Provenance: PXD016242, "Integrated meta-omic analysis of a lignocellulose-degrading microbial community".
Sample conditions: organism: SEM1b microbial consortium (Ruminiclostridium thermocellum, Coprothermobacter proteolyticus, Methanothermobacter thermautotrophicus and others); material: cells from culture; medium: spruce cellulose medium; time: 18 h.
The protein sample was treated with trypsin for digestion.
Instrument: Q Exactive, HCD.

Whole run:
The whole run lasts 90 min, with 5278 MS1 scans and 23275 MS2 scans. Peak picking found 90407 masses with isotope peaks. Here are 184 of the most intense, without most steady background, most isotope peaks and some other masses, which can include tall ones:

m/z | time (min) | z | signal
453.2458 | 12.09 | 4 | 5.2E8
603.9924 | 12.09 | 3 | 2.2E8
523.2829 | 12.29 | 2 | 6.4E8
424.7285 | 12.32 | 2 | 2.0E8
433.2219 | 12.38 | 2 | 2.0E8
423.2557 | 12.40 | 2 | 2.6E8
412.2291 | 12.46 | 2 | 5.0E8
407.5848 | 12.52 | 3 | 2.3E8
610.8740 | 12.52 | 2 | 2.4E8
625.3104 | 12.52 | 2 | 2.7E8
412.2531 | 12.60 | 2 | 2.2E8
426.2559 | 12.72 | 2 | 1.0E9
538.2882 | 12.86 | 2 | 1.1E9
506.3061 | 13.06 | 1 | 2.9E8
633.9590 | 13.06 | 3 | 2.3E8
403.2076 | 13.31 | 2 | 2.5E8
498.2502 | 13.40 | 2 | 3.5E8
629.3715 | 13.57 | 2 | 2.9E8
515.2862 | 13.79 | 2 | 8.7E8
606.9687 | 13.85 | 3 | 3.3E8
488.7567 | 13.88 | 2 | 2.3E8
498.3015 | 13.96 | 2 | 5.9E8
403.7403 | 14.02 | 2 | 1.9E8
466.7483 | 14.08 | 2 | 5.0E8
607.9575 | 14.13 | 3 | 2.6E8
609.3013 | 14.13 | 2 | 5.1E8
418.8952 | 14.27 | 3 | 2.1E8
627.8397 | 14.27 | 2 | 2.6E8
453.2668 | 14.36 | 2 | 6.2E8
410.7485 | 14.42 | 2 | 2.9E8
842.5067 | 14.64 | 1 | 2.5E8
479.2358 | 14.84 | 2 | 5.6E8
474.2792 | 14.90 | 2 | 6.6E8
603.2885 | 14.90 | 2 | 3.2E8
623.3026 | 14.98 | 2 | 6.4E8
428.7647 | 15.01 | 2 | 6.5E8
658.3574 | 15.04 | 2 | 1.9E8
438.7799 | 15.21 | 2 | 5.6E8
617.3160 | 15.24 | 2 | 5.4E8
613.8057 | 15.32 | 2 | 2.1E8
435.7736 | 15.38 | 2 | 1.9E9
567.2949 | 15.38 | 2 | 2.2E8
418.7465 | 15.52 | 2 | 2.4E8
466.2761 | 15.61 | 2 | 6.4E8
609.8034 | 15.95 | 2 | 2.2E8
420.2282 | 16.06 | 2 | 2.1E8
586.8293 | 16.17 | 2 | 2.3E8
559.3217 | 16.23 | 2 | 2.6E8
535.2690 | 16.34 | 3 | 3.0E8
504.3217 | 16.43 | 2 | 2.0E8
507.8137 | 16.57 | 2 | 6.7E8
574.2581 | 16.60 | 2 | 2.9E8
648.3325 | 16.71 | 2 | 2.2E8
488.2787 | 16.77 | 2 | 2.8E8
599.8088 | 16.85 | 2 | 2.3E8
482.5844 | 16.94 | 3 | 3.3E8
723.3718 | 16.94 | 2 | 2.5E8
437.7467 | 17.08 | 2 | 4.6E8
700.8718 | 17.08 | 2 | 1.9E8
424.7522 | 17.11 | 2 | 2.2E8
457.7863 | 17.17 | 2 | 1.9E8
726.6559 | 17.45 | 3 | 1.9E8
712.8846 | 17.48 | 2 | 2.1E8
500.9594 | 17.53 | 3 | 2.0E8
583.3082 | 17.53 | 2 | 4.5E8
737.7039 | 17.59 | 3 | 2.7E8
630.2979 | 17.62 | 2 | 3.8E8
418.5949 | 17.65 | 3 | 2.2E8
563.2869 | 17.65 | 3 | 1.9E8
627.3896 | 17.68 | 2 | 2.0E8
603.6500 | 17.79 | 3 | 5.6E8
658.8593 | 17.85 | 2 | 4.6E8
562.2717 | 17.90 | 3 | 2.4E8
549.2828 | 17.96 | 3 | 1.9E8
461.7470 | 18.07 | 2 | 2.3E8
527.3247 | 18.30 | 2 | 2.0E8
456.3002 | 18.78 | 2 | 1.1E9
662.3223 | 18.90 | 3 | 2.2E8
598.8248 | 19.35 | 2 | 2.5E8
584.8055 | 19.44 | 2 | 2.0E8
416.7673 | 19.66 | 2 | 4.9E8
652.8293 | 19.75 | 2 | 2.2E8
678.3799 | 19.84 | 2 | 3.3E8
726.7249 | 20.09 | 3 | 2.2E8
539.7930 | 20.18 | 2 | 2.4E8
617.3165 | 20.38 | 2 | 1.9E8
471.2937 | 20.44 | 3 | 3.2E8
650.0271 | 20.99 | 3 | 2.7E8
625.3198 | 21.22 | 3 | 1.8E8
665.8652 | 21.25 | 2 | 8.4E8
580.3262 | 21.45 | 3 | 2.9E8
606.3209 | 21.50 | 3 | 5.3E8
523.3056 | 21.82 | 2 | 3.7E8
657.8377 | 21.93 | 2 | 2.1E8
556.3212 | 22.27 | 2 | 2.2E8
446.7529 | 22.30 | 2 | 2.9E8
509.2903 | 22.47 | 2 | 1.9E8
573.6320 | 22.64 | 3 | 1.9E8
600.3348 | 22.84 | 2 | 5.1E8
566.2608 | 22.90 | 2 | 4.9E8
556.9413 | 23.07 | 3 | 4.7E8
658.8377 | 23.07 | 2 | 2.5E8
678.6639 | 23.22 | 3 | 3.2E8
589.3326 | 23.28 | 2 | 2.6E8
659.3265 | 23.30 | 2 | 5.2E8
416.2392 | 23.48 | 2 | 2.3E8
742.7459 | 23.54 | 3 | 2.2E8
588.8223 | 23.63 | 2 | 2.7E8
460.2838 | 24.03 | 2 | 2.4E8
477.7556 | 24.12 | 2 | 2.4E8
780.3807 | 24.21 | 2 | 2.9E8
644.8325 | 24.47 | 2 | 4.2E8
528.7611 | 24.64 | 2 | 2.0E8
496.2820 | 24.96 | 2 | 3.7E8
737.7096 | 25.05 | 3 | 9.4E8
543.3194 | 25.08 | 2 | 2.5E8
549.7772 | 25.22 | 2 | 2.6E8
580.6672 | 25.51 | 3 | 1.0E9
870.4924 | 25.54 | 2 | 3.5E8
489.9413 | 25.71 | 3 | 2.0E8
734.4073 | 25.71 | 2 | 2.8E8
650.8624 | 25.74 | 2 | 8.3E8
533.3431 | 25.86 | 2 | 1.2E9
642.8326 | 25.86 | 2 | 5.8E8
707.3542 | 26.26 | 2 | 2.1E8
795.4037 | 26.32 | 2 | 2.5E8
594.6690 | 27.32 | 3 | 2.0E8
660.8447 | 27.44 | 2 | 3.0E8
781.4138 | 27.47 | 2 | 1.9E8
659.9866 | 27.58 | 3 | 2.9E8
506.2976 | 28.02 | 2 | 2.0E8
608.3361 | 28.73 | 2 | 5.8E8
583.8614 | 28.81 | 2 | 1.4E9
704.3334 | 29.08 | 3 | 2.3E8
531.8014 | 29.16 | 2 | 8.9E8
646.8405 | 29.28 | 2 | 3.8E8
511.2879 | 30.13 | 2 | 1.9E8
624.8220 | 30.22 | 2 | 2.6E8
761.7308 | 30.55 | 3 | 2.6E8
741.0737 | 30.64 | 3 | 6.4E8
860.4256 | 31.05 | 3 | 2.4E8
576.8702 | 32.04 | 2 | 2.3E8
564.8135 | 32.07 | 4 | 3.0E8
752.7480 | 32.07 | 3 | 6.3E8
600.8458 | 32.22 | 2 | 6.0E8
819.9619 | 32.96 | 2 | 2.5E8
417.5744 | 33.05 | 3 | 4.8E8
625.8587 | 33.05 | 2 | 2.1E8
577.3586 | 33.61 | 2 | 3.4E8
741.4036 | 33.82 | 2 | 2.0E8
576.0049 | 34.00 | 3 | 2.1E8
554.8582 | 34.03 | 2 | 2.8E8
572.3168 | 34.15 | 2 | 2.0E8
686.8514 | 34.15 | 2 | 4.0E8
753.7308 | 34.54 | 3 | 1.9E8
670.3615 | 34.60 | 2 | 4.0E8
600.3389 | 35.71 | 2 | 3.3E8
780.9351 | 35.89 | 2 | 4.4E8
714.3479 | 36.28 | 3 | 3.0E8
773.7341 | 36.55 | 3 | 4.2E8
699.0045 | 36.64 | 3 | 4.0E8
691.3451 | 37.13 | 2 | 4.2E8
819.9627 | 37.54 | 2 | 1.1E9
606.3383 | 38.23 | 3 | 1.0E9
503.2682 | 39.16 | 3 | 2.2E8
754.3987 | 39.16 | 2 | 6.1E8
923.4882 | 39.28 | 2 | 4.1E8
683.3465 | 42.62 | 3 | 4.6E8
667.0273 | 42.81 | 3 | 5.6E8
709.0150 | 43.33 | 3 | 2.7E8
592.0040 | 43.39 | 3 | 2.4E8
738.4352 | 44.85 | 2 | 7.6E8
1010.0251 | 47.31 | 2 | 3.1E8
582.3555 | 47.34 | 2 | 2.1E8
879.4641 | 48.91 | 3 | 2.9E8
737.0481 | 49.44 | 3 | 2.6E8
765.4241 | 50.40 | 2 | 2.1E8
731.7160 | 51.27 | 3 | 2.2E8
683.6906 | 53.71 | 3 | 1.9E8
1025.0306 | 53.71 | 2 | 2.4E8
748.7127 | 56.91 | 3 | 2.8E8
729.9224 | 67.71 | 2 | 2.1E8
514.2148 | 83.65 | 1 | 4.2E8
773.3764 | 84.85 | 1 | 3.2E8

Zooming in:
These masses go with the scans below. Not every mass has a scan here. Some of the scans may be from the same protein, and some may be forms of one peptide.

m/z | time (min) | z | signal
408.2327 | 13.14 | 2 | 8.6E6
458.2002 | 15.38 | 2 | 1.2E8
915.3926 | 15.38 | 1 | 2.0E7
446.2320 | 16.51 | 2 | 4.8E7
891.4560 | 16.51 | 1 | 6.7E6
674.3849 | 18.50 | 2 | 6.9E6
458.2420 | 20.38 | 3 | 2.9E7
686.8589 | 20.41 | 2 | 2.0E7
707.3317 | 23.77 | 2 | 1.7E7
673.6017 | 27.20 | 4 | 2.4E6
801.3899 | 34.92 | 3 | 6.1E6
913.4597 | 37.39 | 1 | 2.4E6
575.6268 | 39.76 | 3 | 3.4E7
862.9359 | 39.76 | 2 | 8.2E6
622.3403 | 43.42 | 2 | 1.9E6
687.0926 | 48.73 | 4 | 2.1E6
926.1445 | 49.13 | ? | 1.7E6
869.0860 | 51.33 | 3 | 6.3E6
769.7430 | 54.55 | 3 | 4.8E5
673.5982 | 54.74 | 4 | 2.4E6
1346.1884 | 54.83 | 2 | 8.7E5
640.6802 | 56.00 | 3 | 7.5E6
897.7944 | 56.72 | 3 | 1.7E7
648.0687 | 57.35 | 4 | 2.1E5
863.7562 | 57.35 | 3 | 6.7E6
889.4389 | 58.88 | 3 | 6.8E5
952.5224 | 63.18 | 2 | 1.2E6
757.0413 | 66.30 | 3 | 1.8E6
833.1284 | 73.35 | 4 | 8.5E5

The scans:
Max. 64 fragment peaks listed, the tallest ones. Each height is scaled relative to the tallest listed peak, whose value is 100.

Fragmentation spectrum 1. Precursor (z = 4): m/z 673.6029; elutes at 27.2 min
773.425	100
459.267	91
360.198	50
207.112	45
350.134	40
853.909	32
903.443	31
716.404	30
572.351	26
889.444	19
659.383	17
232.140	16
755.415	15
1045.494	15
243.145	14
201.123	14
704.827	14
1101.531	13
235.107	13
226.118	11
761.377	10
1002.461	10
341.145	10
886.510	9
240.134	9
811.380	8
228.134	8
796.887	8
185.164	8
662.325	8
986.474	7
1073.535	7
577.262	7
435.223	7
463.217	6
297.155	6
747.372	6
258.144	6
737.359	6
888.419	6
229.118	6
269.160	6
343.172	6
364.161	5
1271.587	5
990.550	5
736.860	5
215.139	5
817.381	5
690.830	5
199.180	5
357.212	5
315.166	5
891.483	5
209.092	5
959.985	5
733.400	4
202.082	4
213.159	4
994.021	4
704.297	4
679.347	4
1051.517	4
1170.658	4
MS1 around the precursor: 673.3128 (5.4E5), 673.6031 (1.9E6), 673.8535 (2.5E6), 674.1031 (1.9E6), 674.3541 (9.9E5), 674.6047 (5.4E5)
Interpreted peaks:
232.140  y(2)
360.198  y(3)
459.267  y(4)
572.351  y(5)
659.383  y(6)
716.404  y(7)
773.425  y(8)
886.510  y(9)
1170.658  y(13)
994.021  y(21)++
235.107  b(2)
350.134  b(3)
463.217  b(4)
577.262  b(5)
1045.494  b(10)
1271.587  b(12)
704.827  b(13)++
796.887  b(15)++
853.909  b(17)++
903.443  b(18)++
959.985  b(19)++
343.172  y(3)-NH3
755.415  y(8)-H2O
1051.517  b(22)-H2O++
207.112  a(2)
435.223  a(4)
185.164  internal VI-CO
201.123  internal SL
202.082  internal GGS
213.159  internal VI
226.118  internal PGA
228.134  internal IN
229.118  internal DI
240.134  internal GSL-H2O
243.145  internal NK
258.144  internal GSL
315.166  internal IGGS
341.145  internal PGAD
357.212  internal GSLV
364.161  internal PEH
Proposed peptide: SFDINKPGADPEHLAGGVIGGSLVQGR
Chance of being right: 0.99
Other contenders: none found
From: Translation initiation factor 2 subunit gamma (eif2g, O26361, Methanothermobacter thermautotrophicus)

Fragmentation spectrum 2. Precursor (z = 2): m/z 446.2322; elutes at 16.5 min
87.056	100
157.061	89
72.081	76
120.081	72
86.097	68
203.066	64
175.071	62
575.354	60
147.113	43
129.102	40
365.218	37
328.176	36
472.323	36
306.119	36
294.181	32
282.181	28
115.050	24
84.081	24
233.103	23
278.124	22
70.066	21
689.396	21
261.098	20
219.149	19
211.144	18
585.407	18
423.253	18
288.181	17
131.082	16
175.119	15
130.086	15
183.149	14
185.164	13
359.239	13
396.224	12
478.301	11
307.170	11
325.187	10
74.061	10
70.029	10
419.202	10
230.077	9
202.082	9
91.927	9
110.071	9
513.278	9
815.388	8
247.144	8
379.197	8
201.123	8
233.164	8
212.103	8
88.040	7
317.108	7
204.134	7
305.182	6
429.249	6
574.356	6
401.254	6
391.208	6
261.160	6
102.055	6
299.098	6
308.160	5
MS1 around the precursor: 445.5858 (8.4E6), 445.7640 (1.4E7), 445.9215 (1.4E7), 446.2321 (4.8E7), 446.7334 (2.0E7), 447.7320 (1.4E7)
Interpreted peaks:
147.113  y(1)
294.181  y(2)
365.218  y(3)
478.301  y(4)
575.354  y(5)
288.181  y(5)++
689.396  y(6)
203.066  b(2)
317.108  b(3)
129.102  y(1)-H2O
130.086  y(1)-NH3
299.098  b(3)-H2O
175.071  a(2)
282.181  internal PLA
325.187  internal NPL
396.224  internal NPLA
429.249  internal PLAF
70.066  immonium P
84.081  immonium K-NH3
86.097  immonium L/I
87.056  immonium N
88.040  immonium D
120.081  immonium F
Proposed peptide: SDNPLAFK
Chance of being right: 0.99
Other contenders: none found
From: Xylose isomerase (xylA2, L7VN56, Thermoclostridium stercorarium)

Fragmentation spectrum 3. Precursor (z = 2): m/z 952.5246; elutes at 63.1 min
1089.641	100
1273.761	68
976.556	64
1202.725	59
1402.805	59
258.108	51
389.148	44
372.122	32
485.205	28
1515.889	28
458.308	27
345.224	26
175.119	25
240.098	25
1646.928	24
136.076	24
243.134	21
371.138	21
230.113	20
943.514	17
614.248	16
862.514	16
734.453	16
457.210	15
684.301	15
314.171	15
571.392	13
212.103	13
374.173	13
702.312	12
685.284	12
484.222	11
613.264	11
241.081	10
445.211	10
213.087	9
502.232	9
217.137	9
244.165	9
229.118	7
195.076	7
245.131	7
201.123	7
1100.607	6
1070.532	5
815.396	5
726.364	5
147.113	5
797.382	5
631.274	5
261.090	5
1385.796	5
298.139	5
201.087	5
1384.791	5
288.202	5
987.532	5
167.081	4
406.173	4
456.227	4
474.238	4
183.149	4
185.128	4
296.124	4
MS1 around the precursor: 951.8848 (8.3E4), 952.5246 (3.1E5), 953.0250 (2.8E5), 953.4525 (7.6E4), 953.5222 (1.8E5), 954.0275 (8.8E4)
Interpreted peaks:
288.202  y(2)
345.224  y(3)
458.308  y(4)
571.392  y(5)
734.453  y(6)
862.514  y(7)
976.556  y(8)
1089.641  y(9)
1202.725  y(10)
1273.761  y(11)
1402.805  y(12)
1515.889  y(13)
1646.928  y(14)
258.108  b(2)
389.148  b(3)
502.232  b(4)
631.274  b(5)
702.312  b(6)
815.396  b(7)
1384.791  y(12)-H2O
240.098  b(2)-H2O
241.081  b(2)-NH3
371.138  b(3)-H2O
372.122  b(3)-NH3
484.222  b(4)-H2O
485.205  b(4)-NH3
613.264  b(5)-H2O
614.248  b(5)-NH3
684.301  b(6)-H2O
685.284  b(6)-NH3
797.382  b(7)-H2O
230.113  a(2)
474.238  a(4)
943.514  parent-H2O++
185.128  internal AI
201.087  internal EA
217.137  internal ML-CO
243.134  internal LE
245.131  internal ML
261.090  internal EM
314.171  internal LEA
374.173  internal EML
406.173  internal NQY
445.211  internal MLEA
136.076  immonium Y
1385.796  y(12)-H2O 13C
Proposed peptide: QEMLEAILNQYILGVR[Methyl]
Chance of being right: 0.35
Other contenders: anything else (0.65)
From: Xylose isomerase (xylA2, L7VN56, Thermoclostridium stercorarium), if the peptide is right

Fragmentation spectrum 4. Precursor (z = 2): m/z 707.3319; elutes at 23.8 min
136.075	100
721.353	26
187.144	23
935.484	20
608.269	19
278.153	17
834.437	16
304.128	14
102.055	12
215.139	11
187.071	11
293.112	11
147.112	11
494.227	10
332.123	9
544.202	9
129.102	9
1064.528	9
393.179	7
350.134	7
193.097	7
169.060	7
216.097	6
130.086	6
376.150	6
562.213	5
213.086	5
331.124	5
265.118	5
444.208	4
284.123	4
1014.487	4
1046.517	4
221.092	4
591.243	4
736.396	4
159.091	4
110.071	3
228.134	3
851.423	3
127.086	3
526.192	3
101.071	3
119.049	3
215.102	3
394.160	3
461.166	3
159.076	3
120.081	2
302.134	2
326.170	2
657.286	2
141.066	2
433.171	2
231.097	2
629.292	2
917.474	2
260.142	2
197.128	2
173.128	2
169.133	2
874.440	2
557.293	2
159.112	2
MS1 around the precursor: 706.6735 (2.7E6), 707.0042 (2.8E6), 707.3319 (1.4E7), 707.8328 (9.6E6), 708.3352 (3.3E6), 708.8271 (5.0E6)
Interpreted peaks:
147.112  y(1)
278.153  y(2)
393.179  y(3)
494.227  y(4)
608.269  y(5)
721.353  y(6)
834.437  y(7)
935.484  y(8)
1064.528  y(9)
187.071  b(2)
350.134  b(3)
129.102  y(1)-H2O
130.086  y(1)-NH3
260.142  y(2)-H2O
376.150  y(3)-NH3
591.243  y(5)-NH3
917.474  y(8)-H2O
1046.517  y(9)-H2O
169.060  b(2)-H2O
332.123  b(3)-H2O
461.166  b(4)-H2O
562.213  b(5)-H2O
102.055  a(1)
159.076  a(2)
187.144  internal TL-CO
193.097  internal GY-CO
197.128  internal TL-H2O
213.086  internal ET-H2O
215.139  internal TL
216.097  internal NT
221.092  internal GY
228.134  internal LN
231.097  internal ET
265.118  internal YE-CO
293.112  internal YE
331.124  internal NTD
394.160  internal YET
444.208  internal LNTD
136.075  immonium Y
Proposed peptide: EGYETLLNTDMK
Chance of being right: 0.99
Other contenders: none found
From: Xylose isomerase (xylA2, L7VN56, Thermoclostridium stercorarium)

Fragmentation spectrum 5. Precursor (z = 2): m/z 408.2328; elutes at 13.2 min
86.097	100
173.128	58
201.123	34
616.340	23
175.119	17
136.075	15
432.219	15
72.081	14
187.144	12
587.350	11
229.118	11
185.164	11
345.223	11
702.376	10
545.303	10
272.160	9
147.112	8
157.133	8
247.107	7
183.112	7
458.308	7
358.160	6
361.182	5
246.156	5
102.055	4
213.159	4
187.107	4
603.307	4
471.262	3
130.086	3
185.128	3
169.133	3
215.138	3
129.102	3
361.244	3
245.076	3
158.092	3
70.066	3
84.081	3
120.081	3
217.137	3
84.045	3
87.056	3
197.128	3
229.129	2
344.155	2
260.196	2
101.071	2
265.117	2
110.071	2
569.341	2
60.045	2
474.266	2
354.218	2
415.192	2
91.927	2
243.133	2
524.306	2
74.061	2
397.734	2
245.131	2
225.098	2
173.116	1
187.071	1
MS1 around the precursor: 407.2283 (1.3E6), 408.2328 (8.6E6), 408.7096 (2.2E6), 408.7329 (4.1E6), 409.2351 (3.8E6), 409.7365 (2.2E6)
Interpreted peaks:
175.119  y(1)
246.156  y(2)
345.223  y(3)
458.308  y(4)
587.350  y(5)
702.376  y(6)
229.118  b(2)
358.160  b(3)
158.092  y(1)-NH3
229.129  y(2)-NH3
569.341  y(5)-H2O
201.123  a(2)
185.164  internal IV-CO
213.159  internal IV
215.138  internal EI-CO
243.133  internal EI
245.076  internal DE
72.081  immonium V
84.045  immonium E-H2O
86.097  immonium L/I
102.055  immonium E
Proposed peptide: LDEIVAR
Chance of being right: 0.99
Other contenders: none found
From: Xylose isomerase (xylA2, L7VN56, Thermoclostridium stercorarium)

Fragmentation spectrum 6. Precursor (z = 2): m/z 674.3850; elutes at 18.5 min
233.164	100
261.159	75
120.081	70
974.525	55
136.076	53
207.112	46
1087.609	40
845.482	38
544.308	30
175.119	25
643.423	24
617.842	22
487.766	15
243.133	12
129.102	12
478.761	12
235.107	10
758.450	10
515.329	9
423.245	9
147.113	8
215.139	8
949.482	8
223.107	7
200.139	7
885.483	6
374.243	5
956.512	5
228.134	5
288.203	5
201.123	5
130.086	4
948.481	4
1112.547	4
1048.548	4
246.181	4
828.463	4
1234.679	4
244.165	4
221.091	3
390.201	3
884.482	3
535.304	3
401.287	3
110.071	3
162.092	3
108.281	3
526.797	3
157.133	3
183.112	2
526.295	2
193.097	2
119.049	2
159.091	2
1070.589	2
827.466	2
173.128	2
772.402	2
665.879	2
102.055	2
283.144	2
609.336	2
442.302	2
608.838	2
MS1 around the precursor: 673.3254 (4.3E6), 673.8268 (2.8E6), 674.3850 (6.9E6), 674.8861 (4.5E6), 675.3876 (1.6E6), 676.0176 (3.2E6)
Interpreted peaks: -
Proposed peptide: unidentified

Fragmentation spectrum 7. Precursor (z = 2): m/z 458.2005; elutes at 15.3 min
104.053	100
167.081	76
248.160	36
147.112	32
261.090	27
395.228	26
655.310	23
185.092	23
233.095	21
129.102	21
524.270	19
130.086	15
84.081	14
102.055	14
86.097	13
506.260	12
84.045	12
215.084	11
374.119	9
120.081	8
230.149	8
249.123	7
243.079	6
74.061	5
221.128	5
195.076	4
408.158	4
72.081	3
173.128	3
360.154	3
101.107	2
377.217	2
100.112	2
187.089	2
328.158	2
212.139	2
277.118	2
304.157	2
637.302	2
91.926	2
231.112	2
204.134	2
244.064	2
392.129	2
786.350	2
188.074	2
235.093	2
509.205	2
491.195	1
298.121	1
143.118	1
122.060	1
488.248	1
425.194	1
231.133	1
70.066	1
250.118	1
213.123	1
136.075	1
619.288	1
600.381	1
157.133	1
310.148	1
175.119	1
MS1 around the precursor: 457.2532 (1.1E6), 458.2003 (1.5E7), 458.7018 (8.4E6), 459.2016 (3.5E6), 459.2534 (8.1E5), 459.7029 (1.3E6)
Interpreted peaks:
147.112  y(1)
248.160  y(2)
395.228  y(3)
524.270  y(4)
655.310  y(5)
328.158  y(5)++
786.350  y(6)
261.090  b(2)
392.129  b(3)
129.102  y(1)-H2O
130.086  y(1)-NH3
230.149  y(2)-H2O
231.133  y(2)-NH3
377.217  y(3)-H2O
506.260  y(4)-H2O
637.302  y(5)-H2O
243.079  b(2)-H2O
374.119  b(3)-H2O
102.055  a(1)
233.095  a(2)
221.128  internal FT-CO
231.112  internal FT-H2O
249.123  internal FT
277.118  internal EF
408.158  internal MEF
509.205  internal MEFT
74.061  immonium T
84.045  immonium E-H2O
84.081  immonium K-NH3
101.107  immonium K
104.053  immonium M
120.081  immonium F
Proposed peptide: EMMEFTK
Chance of being right: 0.99
Other contenders: none found
From: Flagellin (SAMN05660923_00219, A0A1H2QU08, Tepidimicrobium xylanilyticum)

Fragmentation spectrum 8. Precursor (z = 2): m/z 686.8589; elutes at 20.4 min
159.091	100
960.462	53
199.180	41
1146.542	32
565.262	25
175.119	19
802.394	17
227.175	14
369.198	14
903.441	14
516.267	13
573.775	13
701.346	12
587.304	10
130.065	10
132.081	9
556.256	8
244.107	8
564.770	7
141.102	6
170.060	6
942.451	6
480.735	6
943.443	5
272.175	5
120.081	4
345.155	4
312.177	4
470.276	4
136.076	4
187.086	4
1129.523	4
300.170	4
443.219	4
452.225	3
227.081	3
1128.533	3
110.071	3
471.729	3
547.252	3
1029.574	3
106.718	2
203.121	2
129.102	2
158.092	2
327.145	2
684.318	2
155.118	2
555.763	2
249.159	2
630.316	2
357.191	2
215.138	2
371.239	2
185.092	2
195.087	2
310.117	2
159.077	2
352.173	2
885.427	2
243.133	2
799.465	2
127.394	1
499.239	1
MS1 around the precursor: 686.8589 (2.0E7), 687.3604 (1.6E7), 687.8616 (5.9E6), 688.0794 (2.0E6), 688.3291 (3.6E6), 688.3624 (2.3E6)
Interpreted peaks:
175.119  y(1)
312.177  y(2)
369.198  y(3)
516.267  y(4)
587.304  y(5)
701.346  y(6)
802.394  y(7)
903.441  y(8)
452.225  y(8)++
960.462  y(9)
480.735  y(9)++
1146.542  y(10)
573.775  y(10)++
630.316  y(11)++
227.175  b(2)
470.276  b(4)
158.092  y(1)-NH3
352.173  y(3)-NH3
499.239  y(4)-NH3
684.318  y(6)-NH3
885.427  y(8)-H2O
443.219  y(8)-H2O++
942.451  y(9)-H2O
943.443  y(9)-NH3
471.729  y(9)-H2O++
1128.533  y(10)-H2O
1129.523  y(10)-NH3
564.770  y(10)-H2O++
565.262  y(10)-NH3++
199.180  a(2)
159.077  internal GT
195.087  internal GH
244.107  internal WG
272.175  internal LW-CO
300.170  internal LW
327.145  internal WGT-H2O
345.155  internal WGT
357.191  internal LWG
110.071  immonium H
120.081  immonium F
159.091  immonium W
Proposed peptide: LLWGTTNAFGHR
Chance of being right: 0.99
Other contenders: none found
From: Xylose isomerase (xylA2, L7VN56, Thermoclostridium stercorarium)

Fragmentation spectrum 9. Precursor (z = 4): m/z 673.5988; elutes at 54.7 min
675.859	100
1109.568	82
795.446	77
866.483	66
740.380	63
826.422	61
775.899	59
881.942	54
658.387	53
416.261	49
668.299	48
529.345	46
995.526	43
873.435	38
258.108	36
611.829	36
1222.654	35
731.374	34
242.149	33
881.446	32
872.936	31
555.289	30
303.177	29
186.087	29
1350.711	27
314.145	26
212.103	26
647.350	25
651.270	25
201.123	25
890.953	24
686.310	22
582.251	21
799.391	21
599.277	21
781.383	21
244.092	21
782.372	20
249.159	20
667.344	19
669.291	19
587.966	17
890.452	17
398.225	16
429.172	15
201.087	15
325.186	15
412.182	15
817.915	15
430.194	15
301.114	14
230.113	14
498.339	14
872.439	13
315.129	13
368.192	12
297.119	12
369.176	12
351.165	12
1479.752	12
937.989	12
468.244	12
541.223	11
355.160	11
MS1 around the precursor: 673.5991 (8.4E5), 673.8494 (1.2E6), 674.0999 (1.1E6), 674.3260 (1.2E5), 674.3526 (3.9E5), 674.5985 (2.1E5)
Interpreted peaks:
303.177  y(2)
416.261  y(3)
529.345  y(4)
1109.568  y(9)
555.289  y(9)++
1222.654  y(10)
611.829  y(10)++
647.350  y(11)++
1350.711  y(12)
675.859  y(12)++
1479.752  y(13)
740.380  y(13)++
775.899  y(14)++
826.422  y(15)++
890.452  y(16)++
186.087  b(2)
314.145  b(3)
429.172  b(4)
599.277  b(6)
686.310  b(7)
799.391  b(8)
667.344  y(12)-NH3++
731.374  y(13)-H2O++
817.915  y(15)-NH3++
881.446  y(16)-H2O++
881.942  y(16)-NH3++
937.989  y(17)-H2O++
297.119  b(3)-NH3
582.251  b(6)-NH3
668.299  b(7)-H2O
781.383  b(8)-H2O
782.372  b(8)-NH3
201.087  internal AE
201.123  internal IS
212.103  internal QT-H2O
230.113  internal QT
242.149  internal IQ
244.092  internal QD
258.108  internal AEG
301.114  internal QDG
315.129  internal AQD
430.194  internal QTAE
890.953  y(16)++ 13C
Proposed peptide: NAQDGISLIQTAEGALDEAH[Carbamidomethyl]AILQR
Chance of being right: 0.55
Other contenders: NAQDGISLIQTAEGALD[Carbamidomethyl]EAHAILQR (0.10); NAQDGISLIQTAEGALDE[Carbamidomethyl]AHAILQR (0.10); anything else (0.25)
Too few site-determining ions to place the modification firmly.
From: Flagellin (SAMN05660923_00219, A0A1H2QU08, Tepidimicrobium xylanilyticum), if the peptide is right

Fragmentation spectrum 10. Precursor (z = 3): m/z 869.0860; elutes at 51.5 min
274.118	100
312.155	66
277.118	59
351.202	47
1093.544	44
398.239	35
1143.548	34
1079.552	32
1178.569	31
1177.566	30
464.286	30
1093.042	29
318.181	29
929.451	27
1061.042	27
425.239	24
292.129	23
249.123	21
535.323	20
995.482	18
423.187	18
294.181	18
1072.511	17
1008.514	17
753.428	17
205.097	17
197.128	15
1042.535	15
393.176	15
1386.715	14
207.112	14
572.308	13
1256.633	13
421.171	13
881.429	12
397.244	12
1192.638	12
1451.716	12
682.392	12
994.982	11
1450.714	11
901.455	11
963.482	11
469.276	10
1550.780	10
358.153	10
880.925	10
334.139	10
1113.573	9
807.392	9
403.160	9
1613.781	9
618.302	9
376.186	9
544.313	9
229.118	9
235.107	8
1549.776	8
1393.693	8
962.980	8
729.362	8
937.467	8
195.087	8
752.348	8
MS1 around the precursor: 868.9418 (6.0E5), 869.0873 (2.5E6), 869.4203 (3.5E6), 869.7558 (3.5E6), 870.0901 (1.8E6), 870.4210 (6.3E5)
Interpreted peaks:
294.181  y(2)
351.202  y(3)
464.286  y(4)
535.323  y(5)
682.392  y(6)
753.428  y(7)
1072.511  y(10)
1143.548  y(11)
1256.633  y(12)
1393.693  y(13)
1450.714  y(14)
1613.781  y(15)
807.392  y(15)++
880.925  y(16)++
937.467  y(17)++
994.982  y(18)++
1093.042  y(20)++
292.129  b(3)
421.171  b(4)
1008.514  y(10)-CH4SO
1079.552  y(11)-CH4SO
1192.638  y(12)-CH4SO
1386.715  y(14)-CH4SO
1549.776  y(15)-CH4SO
962.980  y(18)-CH4SO++
1061.042  y(20)-CH4SO++
274.118  b(3)-H2O
403.160  b(4)-H2O
393.176  a(4)
312.155  internal PVD
318.181  internal LGF
334.139  internal DAF
358.153  internal YGH
376.186  internal DLF
425.239  internal PVDL
572.308  internal PVDLF
881.429  y(16)++ 13C
963.482  y(18)-CH4SO++ 13C
995.482  y(18)++ 13C
1093.544  y(20)++ 13C
1451.716  y(14) 13C
1550.780  y(15)-CH4SO 13C
Proposed peptide: GSFEPVDLFYGHIAGM[Oxidation]DAFALGFK
Chance of being right: 0.99
Other contenders: none found
From: Xylose isomerase (xylA2, L7VN56, Thermoclostridium stercorarium)

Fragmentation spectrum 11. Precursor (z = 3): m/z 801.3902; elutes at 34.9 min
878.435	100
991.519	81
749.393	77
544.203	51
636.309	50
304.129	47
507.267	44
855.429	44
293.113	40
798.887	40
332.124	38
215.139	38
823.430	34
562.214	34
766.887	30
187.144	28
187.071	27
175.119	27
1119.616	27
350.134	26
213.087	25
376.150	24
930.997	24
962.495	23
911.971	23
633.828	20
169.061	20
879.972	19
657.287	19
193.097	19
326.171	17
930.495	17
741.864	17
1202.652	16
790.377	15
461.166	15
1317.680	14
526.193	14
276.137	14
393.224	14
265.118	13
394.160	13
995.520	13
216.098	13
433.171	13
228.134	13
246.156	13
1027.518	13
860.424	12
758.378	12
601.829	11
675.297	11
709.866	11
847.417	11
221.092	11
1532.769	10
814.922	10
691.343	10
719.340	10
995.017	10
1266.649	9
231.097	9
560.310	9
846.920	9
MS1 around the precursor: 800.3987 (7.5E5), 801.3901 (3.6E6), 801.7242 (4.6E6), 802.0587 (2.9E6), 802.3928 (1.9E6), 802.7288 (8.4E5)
Interpreted peaks: -
Proposed peptide: not identified

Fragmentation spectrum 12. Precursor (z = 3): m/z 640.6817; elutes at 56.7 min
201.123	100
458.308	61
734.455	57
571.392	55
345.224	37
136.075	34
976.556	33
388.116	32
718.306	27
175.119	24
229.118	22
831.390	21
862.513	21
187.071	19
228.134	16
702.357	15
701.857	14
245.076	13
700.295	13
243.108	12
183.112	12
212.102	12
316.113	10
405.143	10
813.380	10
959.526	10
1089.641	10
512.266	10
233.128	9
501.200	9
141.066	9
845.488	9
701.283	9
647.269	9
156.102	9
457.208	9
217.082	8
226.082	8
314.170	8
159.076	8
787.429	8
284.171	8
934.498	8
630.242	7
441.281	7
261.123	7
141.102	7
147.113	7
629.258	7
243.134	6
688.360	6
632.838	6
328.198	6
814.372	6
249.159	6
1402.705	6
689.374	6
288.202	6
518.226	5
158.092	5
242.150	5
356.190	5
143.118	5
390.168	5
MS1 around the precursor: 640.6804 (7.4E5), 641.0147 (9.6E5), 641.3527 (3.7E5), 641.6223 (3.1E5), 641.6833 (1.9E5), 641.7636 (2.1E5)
Interpreted peaks: -
Proposed peptide: no reliable match

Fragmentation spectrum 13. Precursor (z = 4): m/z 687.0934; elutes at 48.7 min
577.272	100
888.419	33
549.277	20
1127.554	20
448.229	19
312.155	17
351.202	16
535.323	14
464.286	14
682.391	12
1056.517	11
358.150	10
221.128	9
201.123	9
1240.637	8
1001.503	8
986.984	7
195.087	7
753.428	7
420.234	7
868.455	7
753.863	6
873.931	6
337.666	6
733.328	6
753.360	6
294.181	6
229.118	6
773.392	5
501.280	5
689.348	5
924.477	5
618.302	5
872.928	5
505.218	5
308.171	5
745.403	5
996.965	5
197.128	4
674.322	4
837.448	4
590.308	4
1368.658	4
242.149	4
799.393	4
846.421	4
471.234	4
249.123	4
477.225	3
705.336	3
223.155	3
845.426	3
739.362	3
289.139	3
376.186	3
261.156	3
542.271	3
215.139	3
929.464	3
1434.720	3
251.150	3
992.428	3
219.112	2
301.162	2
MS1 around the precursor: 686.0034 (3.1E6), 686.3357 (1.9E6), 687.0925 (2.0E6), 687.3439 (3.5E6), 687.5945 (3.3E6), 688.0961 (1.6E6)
Compared with scan 10, the neutral mass is about 140.11 Da heavier. Shared peaks include scan 10's y(2), y(3), y(4), y(5), y(6) and y(7).
Interpreted peaks:
294.181  y(2)
351.202  y(3)
464.286  y(4)
535.323  y(5)
682.391  y(6)
753.428  y(7)
868.455  y(8)
1056.517  y(10)
1127.554  y(11)
1240.637  y(12)
689.348  y(13)++
1434.720  y(14)
799.393  y(15)++
872.928  y(16)++
929.464  y(17)++
986.984  y(18)++
301.162  b(3)
448.229  b(4)
577.272  b(5)
289.139  b(5)++
674.322  b(6)
337.666  b(6)++
773.392  b(7)
888.419  b(8)
1001.503  b(9)
1368.658  b(12)
753.360  b(13)++
845.426  b(15)++
873.931  b(16)++
996.965  b(18)++
420.234  a(4)
549.277  a(5)
745.403  a(7)
195.087  internal GH
197.128  internal PV
201.123  internal DL-CO
219.112  internal AF
223.155  internal HI-CO
229.118  internal DL
242.149  internal IAG
251.150  internal HI
308.171  internal GHI
312.155  internal PVD
358.150  internal YGH
376.186  internal DLF
471.234  internal YGHI
505.218  internal FYGH
753.863  b(13)++ 13C
Proposed peptide: RGSFEPVDLFYGHIAGMDAFALGFK
Chance of being right: 0.99
Other contenders: none found
From: Xylose isomerase (xylA2, L7VN56, Thermoclostridium stercorarium)

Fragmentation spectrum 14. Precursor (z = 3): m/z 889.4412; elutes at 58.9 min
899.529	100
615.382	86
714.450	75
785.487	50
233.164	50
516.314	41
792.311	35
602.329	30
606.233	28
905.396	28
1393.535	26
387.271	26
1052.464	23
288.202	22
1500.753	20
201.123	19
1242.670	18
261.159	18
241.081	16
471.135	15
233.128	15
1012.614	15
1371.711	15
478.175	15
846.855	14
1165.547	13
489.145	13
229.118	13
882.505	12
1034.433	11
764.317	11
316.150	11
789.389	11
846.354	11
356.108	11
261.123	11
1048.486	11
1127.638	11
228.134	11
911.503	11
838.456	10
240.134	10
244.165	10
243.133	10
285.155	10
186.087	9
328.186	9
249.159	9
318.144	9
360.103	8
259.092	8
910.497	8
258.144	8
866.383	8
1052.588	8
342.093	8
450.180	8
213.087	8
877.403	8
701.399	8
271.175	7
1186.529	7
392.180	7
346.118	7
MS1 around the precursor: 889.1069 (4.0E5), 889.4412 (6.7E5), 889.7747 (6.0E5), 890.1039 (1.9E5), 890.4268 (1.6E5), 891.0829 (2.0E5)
Interpreted peaks: -
Proposed peptide: no reliable match

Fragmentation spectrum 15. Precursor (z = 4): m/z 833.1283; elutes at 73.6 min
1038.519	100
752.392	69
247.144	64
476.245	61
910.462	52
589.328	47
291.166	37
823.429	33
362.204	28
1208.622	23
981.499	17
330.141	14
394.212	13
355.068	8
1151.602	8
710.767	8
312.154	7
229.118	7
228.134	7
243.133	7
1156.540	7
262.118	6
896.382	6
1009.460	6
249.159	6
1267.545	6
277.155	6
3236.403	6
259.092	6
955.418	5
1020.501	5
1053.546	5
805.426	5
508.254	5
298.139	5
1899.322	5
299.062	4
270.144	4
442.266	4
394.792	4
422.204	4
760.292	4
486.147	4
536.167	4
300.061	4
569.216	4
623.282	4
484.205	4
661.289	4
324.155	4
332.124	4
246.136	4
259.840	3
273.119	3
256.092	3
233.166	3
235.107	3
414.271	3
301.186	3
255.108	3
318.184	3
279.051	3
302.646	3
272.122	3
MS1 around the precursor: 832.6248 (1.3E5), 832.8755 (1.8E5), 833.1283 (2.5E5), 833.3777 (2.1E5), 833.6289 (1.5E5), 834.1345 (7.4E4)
Interpreted peaks: -
Proposed peptide: unknown

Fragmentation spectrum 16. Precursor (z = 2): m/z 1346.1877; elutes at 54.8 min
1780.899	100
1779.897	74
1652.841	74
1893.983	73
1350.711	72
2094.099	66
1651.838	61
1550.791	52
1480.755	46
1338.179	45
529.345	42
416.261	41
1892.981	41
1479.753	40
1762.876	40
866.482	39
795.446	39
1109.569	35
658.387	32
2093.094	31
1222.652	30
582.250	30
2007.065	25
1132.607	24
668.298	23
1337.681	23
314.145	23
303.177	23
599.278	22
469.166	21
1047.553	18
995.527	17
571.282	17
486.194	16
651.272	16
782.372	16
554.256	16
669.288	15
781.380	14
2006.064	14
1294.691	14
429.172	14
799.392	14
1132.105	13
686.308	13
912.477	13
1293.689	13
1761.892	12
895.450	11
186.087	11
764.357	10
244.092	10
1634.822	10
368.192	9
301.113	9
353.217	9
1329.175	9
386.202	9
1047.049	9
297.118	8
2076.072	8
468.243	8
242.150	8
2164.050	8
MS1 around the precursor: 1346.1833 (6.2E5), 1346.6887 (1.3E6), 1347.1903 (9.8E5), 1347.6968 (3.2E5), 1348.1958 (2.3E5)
Interpreted peaks:
303.177  y(2)
416.261  y(3)
529.345  y(4)
1109.569  y(9)
1222.652  y(10)
1293.689  y(11)
1350.711  y(12)
1479.753  y(13)
1550.791  y(14)
1651.838  y(15)
1779.897  y(16)
1892.981  y(17)
2006.064  y(18)
2093.094  y(19)
1047.049  y(19)++
1132.105  y(21)++
186.087  b(2)
314.145  b(3)
429.172  b(4)
486.194  b(5)
599.278  b(6)
686.308  b(7)
799.392  b(8)
912.477  b(9)
1634.822  y(15)-NH3
1761.892  y(16)-H2O
1762.876  y(16)-NH3
2076.072  y(19)-NH3
297.118  b(3)-NH3
469.166  b(5)-NH3
582.250  b(6)-NH3
668.298  b(7)-H2O
669.288  b(7)-NH3
781.380  b(8)-H2O
782.372  b(8)-NH3
895.450  b(9)-NH3
571.282  a(6)
1337.681  parent-NH3++
242.150  internal IQ
244.092  internal QD
301.113  internal QDG
1047.553  y(19)++ 13C
1132.607  y(21)++ 13C
1294.691  y(11) 13C
1338.179  parent-NH3++ 13C
1480.755  y(13) 13C
1652.841  y(15) 13C
1780.899  y(16) 13C
1893.983  y(17) 13C
2007.065  y(18) 13C
2094.099  y(19) 13C
Proposed peptide: NAQDGISLIQTAEGALDEAH[Carbamidomethyl]AILQR
Chance of being right: 0.55
Other contenders: NAQDGISLIQTAEGALD[Carbamidomethyl]EAHAILQR (0.10); NAQDGISLIQTAEGALDE[Carbamidomethyl]AHAILQR (0.10); anything else (0.25)
Too few site-determining ions to place the modification firmly.
From: Flagellin (SAMN05660923_00219, A0A1H2QU08, Tepidimicrobium xylanilyticum), if the peptide is right

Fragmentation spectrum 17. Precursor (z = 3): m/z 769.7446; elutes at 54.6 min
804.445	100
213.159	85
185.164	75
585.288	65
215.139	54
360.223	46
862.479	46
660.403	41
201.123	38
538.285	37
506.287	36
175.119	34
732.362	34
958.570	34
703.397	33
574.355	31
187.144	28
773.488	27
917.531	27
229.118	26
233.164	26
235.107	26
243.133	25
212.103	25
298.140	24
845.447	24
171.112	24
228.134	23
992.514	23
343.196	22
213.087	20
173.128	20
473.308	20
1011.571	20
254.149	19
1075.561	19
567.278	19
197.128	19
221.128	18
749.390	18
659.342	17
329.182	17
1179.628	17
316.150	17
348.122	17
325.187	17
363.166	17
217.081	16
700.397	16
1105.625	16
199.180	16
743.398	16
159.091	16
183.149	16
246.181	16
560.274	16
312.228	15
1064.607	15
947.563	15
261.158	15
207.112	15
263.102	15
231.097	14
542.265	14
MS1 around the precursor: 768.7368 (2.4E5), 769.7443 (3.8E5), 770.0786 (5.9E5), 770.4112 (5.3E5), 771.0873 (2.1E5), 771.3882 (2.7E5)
Interpreted peaks:
246.181  y(2)
360.223  y(3)
473.308  y(4)
574.355  y(5)
703.397  y(6)
804.445  y(7)
917.531  y(8)
1064.607  y(9)
1179.628  y(10)
213.159  b(2)
312.228  b(3)
659.342  b(6)
343.196  y(3)-NH3
185.164  a(2)
298.140  internal VSE-H2O
316.150  internal VSE
329.182  internal TIN
348.122  internal SEM
585.288  internal PGTTLD
Proposed peptide: VLVSEMPGTTLDFITETINVK
Chance of being right: 0.99
Other contenders: none found
From: GTPase Der (engA, B5Y8P8, Coprothermobacter proteolyticus)

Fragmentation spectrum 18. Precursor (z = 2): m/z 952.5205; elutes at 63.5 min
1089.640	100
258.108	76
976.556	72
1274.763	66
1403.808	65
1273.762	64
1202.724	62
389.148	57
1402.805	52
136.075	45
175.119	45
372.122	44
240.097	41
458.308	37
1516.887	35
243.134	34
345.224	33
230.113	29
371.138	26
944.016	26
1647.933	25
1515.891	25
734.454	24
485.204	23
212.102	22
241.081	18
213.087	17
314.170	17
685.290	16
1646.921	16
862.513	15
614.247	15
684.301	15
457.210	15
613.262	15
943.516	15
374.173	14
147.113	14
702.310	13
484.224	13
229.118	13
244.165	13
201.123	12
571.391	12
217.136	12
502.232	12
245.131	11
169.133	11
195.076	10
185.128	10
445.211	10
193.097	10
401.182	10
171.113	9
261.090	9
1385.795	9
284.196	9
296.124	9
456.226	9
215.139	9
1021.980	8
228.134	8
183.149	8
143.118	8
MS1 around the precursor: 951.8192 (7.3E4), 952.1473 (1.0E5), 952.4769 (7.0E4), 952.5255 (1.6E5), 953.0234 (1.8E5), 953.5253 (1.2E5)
Interpreted peaks: -
Proposed peptide: no reliable match

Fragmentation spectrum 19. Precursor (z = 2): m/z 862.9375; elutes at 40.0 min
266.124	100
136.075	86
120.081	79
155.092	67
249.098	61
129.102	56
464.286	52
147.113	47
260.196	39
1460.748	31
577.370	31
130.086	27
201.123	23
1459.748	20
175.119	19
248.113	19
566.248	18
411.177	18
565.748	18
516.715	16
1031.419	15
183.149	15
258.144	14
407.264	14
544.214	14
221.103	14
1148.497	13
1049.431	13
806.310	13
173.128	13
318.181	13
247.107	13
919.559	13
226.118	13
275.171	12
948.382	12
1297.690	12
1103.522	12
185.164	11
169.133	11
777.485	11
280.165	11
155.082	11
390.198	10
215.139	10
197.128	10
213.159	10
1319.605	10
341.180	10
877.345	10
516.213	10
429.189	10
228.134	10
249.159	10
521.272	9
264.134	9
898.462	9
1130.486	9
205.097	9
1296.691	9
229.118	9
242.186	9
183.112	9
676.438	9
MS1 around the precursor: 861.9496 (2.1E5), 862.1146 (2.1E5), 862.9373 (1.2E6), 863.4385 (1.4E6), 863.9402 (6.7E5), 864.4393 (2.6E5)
Interpreted peaks:
147.113  y(1)
260.196  y(2)
407.264  y(3)
464.286  y(4)
577.370  y(5)
676.438  y(6)
777.485  y(7)
919.559  y(9)
1296.691  y(12)
1459.748  y(13)
266.124  b(2)
429.189  b(3)
544.214  b(4)
806.310  b(6)
877.345  b(7)
948.382  b(8)
1049.431  b(9)
1148.497  b(10)
129.102  y(1)-H2O
130.086  y(1)-NH3
242.186  y(2)-H2O
248.113  b(2)-H2O
249.098  b(2)-NH3
411.177  b(3)-H2O
1031.419  b(9)-H2O
516.213  b(9)-H2O++
1130.486  b(10)-H2O
565.748  b(10)-H2O++
173.128  internal TV-CO
183.112  internal TV-H2O
185.164  internal VI-CO
201.123  internal TV
205.097  internal GF
213.159  internal VI
318.181  internal IGF
120.081  immonium F
136.075  immonium Y
566.248  b(10)-H2O++ 13C
1297.690  y(12) 13C
1460.748  y(13) 13C
Proposed peptide: HQYDFDAATVIGFLK
Chance of being right: 0.99
Other contenders: none found
From: Xylose isomerase (xylA2, L7VN56, Thermoclostridium stercorarium)

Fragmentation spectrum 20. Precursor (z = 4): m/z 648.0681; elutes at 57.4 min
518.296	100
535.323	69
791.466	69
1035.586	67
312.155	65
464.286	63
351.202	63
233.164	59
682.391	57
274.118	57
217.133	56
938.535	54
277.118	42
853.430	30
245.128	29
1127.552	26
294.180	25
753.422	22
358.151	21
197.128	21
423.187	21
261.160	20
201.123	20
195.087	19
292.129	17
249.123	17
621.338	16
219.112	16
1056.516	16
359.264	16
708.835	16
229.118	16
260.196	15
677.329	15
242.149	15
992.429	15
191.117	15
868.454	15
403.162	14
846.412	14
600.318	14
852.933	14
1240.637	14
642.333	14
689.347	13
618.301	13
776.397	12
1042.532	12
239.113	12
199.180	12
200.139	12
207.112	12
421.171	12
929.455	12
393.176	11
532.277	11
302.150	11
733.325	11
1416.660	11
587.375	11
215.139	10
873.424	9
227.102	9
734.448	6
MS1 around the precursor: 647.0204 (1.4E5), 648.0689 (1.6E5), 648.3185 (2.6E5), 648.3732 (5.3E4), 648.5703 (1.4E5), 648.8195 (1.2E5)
Compared with scan 10, this peptide measures about 15.99 Da lighter. The peaks in common include that scan's b(3), b(4), y(2), y(3), y(4), y(5), y(6) and y(7). Moved by the same mass: scan 10's y(10) to 1056.516, y(11) to 1127.552, y(12) to 1240.637.
Interpreted peaks:
294.180  y(2)
351.202  y(3)
464.286  y(4)
535.323  y(5)
682.391  y(6)
753.422  y(7)
868.454  y(8)
1056.516  y(10)
1127.552  y(11)
1240.637  y(12)
689.347  y(13)++
292.129  b(3)
421.171  b(4)
518.296  y(5)-NH3
274.118  b(3)-H2O
403.162  b(4)-H2O
393.176  a(4)
242.149  internal IAG
312.155  internal PVD
358.151  internal YGH
Proposed peptide: GSFEPVDLFYGHIAGMDAFALGFK
Chance of being right: 0.99
Other contenders: none found
From: Xylose isomerase (xylA2, L7VN56, Thermoclostridium stercorarium)

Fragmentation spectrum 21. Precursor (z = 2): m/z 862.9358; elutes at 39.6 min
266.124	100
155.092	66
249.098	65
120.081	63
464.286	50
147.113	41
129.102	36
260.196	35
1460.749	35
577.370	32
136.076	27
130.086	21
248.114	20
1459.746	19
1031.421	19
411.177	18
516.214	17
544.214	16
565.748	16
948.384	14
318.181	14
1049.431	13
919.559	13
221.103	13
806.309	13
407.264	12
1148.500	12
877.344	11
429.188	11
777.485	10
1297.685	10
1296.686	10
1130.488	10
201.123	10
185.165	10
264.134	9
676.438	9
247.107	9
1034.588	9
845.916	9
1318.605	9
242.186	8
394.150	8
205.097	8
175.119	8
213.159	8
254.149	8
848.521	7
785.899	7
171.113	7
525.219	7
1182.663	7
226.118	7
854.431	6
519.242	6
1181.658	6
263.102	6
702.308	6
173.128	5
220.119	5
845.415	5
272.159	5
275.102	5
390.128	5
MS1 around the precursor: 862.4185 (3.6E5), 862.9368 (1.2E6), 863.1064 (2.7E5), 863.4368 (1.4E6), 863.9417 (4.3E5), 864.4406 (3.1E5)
The same precursor as scan 19 and at about the same time. Recurring here: scan 19's y(3), y(4), y(5), y(6), y(7), y(9), y(12) and y(13).
Interpreted peaks:
147.113  y(1)
260.196  y(2)
407.264  y(3)
464.286  y(4)
577.370  y(5)
676.438  y(6)
777.485  y(7)
848.521  y(8)
919.559  y(9)
1034.588  y(10)
1181.658  y(11)
1296.686  y(12)
1459.746  y(13)
266.124  b(2)
429.188  b(3)
544.214  b(4)
806.309  b(6)
877.344  b(7)
948.384  b(8)
1049.431  b(9)
525.219  b(9)++
1148.500  b(10)
1318.605  b(12)
129.102  y(1)-H2O
130.086  y(1)-NH3
242.186  y(2)-H2O
785.899  y(14)-NH3++
248.114  b(2)-H2O
249.098  b(2)-NH3
411.177  b(3)-H2O
1031.421  b(9)-H2O
516.214  b(9)-H2O++
1130.488  b(10)-H2O
565.748  b(10)-H2O++
171.113  internal IG
173.128  internal TV-CO
185.165  internal VI-CO
201.123  internal TV
205.097  internal GF
213.159  internal VI
254.149  internal ATV-H2O
263.102  internal DF
272.159  internal ATV
318.181  internal IGF
120.081  immonium F
136.076  immonium Y
1182.663  y(11) 13C
1297.685  y(12) 13C
Proposed peptide: HQYDFDAATVIGFLK
Chance of being right: 0.99
Other contenders: none found
From: Xylose isomerase (xylA2, L7VN56, Thermoclostridium stercorarium)

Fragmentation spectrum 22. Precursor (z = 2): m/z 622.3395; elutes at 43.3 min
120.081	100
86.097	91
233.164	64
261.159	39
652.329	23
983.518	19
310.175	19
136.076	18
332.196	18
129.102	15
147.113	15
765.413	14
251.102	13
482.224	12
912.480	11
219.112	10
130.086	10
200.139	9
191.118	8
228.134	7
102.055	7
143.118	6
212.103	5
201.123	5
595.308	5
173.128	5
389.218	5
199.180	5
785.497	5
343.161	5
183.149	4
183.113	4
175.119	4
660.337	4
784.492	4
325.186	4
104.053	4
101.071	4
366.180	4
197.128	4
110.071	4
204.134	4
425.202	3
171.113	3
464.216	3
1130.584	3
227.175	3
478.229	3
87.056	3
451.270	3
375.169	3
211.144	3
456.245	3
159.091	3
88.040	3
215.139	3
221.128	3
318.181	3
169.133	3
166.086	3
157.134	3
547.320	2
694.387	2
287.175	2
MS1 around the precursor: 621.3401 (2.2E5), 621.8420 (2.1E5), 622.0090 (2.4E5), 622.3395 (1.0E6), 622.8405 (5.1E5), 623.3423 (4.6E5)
Interpreted peaks:
147.113  y(1)
310.175  y(2)
425.202  y(3)
482.224  y(4)
595.308  y(5)
652.329  y(6)
765.413  y(7)
912.480  y(8)
983.518  y(9)
1130.584  y(10)
261.159  b(2)
332.196  b(3)
129.102  y(1)-H2O
130.086  y(1)-NH3
464.216  y(4)-H2O
233.164  a(2)
143.118  internal LG-CO
171.113  internal LG
191.118  internal FA-CO
219.112  internal FA
228.134  internal GIG
318.181  internal FLG
343.161  internal GIGD
366.180  internal FAF
389.218  internal AFLG
86.097  immonium L/I
88.040  immonium D
120.081  immonium F
136.076  immonium Y
Proposed peptide: LFAFLGIGDYK
Chance of being right: 0.99
Other contenders: none found
From: CRISPR-associated protein, TM1812 family (Cthe_3215, A3DKD1, Acetivibrio thermocellus)

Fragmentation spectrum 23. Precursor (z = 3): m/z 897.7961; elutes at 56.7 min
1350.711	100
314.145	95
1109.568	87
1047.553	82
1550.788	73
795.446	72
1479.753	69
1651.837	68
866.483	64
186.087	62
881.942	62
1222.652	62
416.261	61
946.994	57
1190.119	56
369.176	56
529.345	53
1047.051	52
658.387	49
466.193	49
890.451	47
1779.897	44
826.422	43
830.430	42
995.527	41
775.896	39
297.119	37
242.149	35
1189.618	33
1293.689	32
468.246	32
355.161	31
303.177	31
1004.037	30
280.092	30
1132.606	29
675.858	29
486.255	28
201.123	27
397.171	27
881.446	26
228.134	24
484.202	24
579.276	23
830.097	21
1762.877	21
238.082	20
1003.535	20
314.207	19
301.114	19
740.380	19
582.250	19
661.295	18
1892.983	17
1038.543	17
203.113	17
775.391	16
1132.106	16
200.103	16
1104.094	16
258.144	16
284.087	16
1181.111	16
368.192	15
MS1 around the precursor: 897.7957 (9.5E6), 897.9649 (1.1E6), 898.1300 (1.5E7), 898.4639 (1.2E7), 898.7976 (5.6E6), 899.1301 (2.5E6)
Interpreted peaks:
303.177  y(2)
416.261  y(3)
529.345  y(4)
1109.568  y(9)
1222.652  y(10)
1293.689  y(11)
1350.711  y(12)
675.858  y(12)++
1479.753  y(13)
740.380  y(13)++
1550.788  y(14)
775.896  y(14)++
1651.837  y(15)
826.422  y(15)++
1779.897  y(16)
890.451  y(16)++
1892.983  y(17)
946.994  y(17)++
1003.535  y(18)++
1047.051  y(19)++
1132.106  y(21)++
1189.618  y(22)++
186.087  b(2)
314.145  b(3)
1762.877  y(16)-NH3
881.446  y(16)-H2O++
881.942  y(16)-NH3++
1038.543  y(19)-NH3++
1181.111  y(22)-NH3++
297.119  b(3)-NH3
582.250  b(6)-NH3
200.103  internal AQ
201.123  internal IS
242.149  internal IQ
258.144  internal GIS
301.114  internal QDG
314.207  internal ISL
1004.037  y(18)++ 13C
1047.553  y(19)++ 13C
1132.606  y(21)++ 13C
1190.119  y(22)++ 13C
Proposed peptide: NAQDGISLIQTAEGALDEAH[Carbamidomethyl]AILQR
Chance of being right: 0.55
Other contenders: NAQDGISLIQTAEGALD[Carbamidomethyl]EAHAILQR (0.10); NAQDGISLIQTAEGALDE[Carbamidomethyl]AHAILQR (0.10); anything else (0.25)
Too few site-determining ions to place the modification firmly.
From: Flagellin (SAMN05660923_00219, A0A1H2QU08, Tepidimicrobium xylanilyticum), if the peptide is right

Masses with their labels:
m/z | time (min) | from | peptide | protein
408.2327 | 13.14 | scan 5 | LDEIVAR | xylA2
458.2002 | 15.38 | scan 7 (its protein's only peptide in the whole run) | EMMEFTK | Flagellin (A0A1H2QU08) (rests on one peptide)
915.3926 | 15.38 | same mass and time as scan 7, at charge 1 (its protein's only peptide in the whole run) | EMMEFTK | Flagellin (A0A1H2QU08) (rests on one peptide)
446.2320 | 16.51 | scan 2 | SDNPLAFK | xylA2
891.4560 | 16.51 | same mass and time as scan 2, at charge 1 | SDNPLAFK | xylA2
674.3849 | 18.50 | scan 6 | unknown | -
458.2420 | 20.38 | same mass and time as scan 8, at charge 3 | LLWGTTNAFGHR | xylA2
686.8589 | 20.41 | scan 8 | LLWGTTNAFGHR | xylA2
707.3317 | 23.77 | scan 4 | EGYETLLNTDMK | xylA2
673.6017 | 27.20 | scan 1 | SFDINKPGADPEHLAGGVIGGSLVQGR | eif2g
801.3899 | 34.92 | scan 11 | unknown | -
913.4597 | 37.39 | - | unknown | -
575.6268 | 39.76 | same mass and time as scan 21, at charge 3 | HQYDFDAATVIGFLK | xylA2
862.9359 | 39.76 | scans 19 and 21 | HQYDFDAATVIGFLK | xylA2
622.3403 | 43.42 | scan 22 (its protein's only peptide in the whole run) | LFAFLGIGDYK | CRISPR-associated protein, TM1812 family (A3DKD1) (rests on one peptide)
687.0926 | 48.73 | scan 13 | RGSFEPVDLFYGHIAGMDAFALGFK | xylA2
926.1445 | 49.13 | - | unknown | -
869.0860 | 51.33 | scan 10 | GSFEPVDLFYGHIAGM[Oxidation]DAFALGFK | xylA2
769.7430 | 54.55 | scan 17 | VLVSEMPGTTLDFITETINVK | engA
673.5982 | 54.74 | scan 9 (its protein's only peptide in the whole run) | NAQDGISLIQTAEGALDEAH[Carbamidomethyl]AILQR (uncertain) | Flagellin (A0A1H2QU08), if the peptide is right (rests on one peptide)
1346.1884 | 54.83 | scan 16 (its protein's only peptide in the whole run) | NAQDGISLIQTAEGALDEAH[Carbamidomethyl]AILQR (uncertain) | Flagellin (A0A1H2QU08), if the peptide is right (rests on one peptide)
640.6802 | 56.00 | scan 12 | unknown | -
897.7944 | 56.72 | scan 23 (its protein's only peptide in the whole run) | NAQDGISLIQTAEGALDEAH[Carbamidomethyl]AILQR (uncertain) | Flagellin (A0A1H2QU08), if the peptide is right (rests on one peptide)
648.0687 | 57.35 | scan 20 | GSFEPVDLFYGHIAGMDAFALGFK | xylA2
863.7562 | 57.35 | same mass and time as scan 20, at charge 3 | GSFEPVDLFYGHIAGMDAFALGFK | xylA2
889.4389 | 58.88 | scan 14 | unknown | -
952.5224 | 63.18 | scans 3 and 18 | QEMLEAILNQYILGVR[Methyl] (only a guess) | xylA2, if the peptide is right
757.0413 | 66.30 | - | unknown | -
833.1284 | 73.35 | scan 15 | unknown | -

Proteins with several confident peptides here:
- Scans 2, 4, 5, 8, 10, 13, 19, 20 and 21: 7 peptides of Xylose isomerase (xylA2, L7VN56, Thermoclostridium stercorarium). These scans cover residues 18-25, 120-126, 138-149, 193-204, 242-256 and 345-369 of its 441 residues. Scan 3 may belong here too.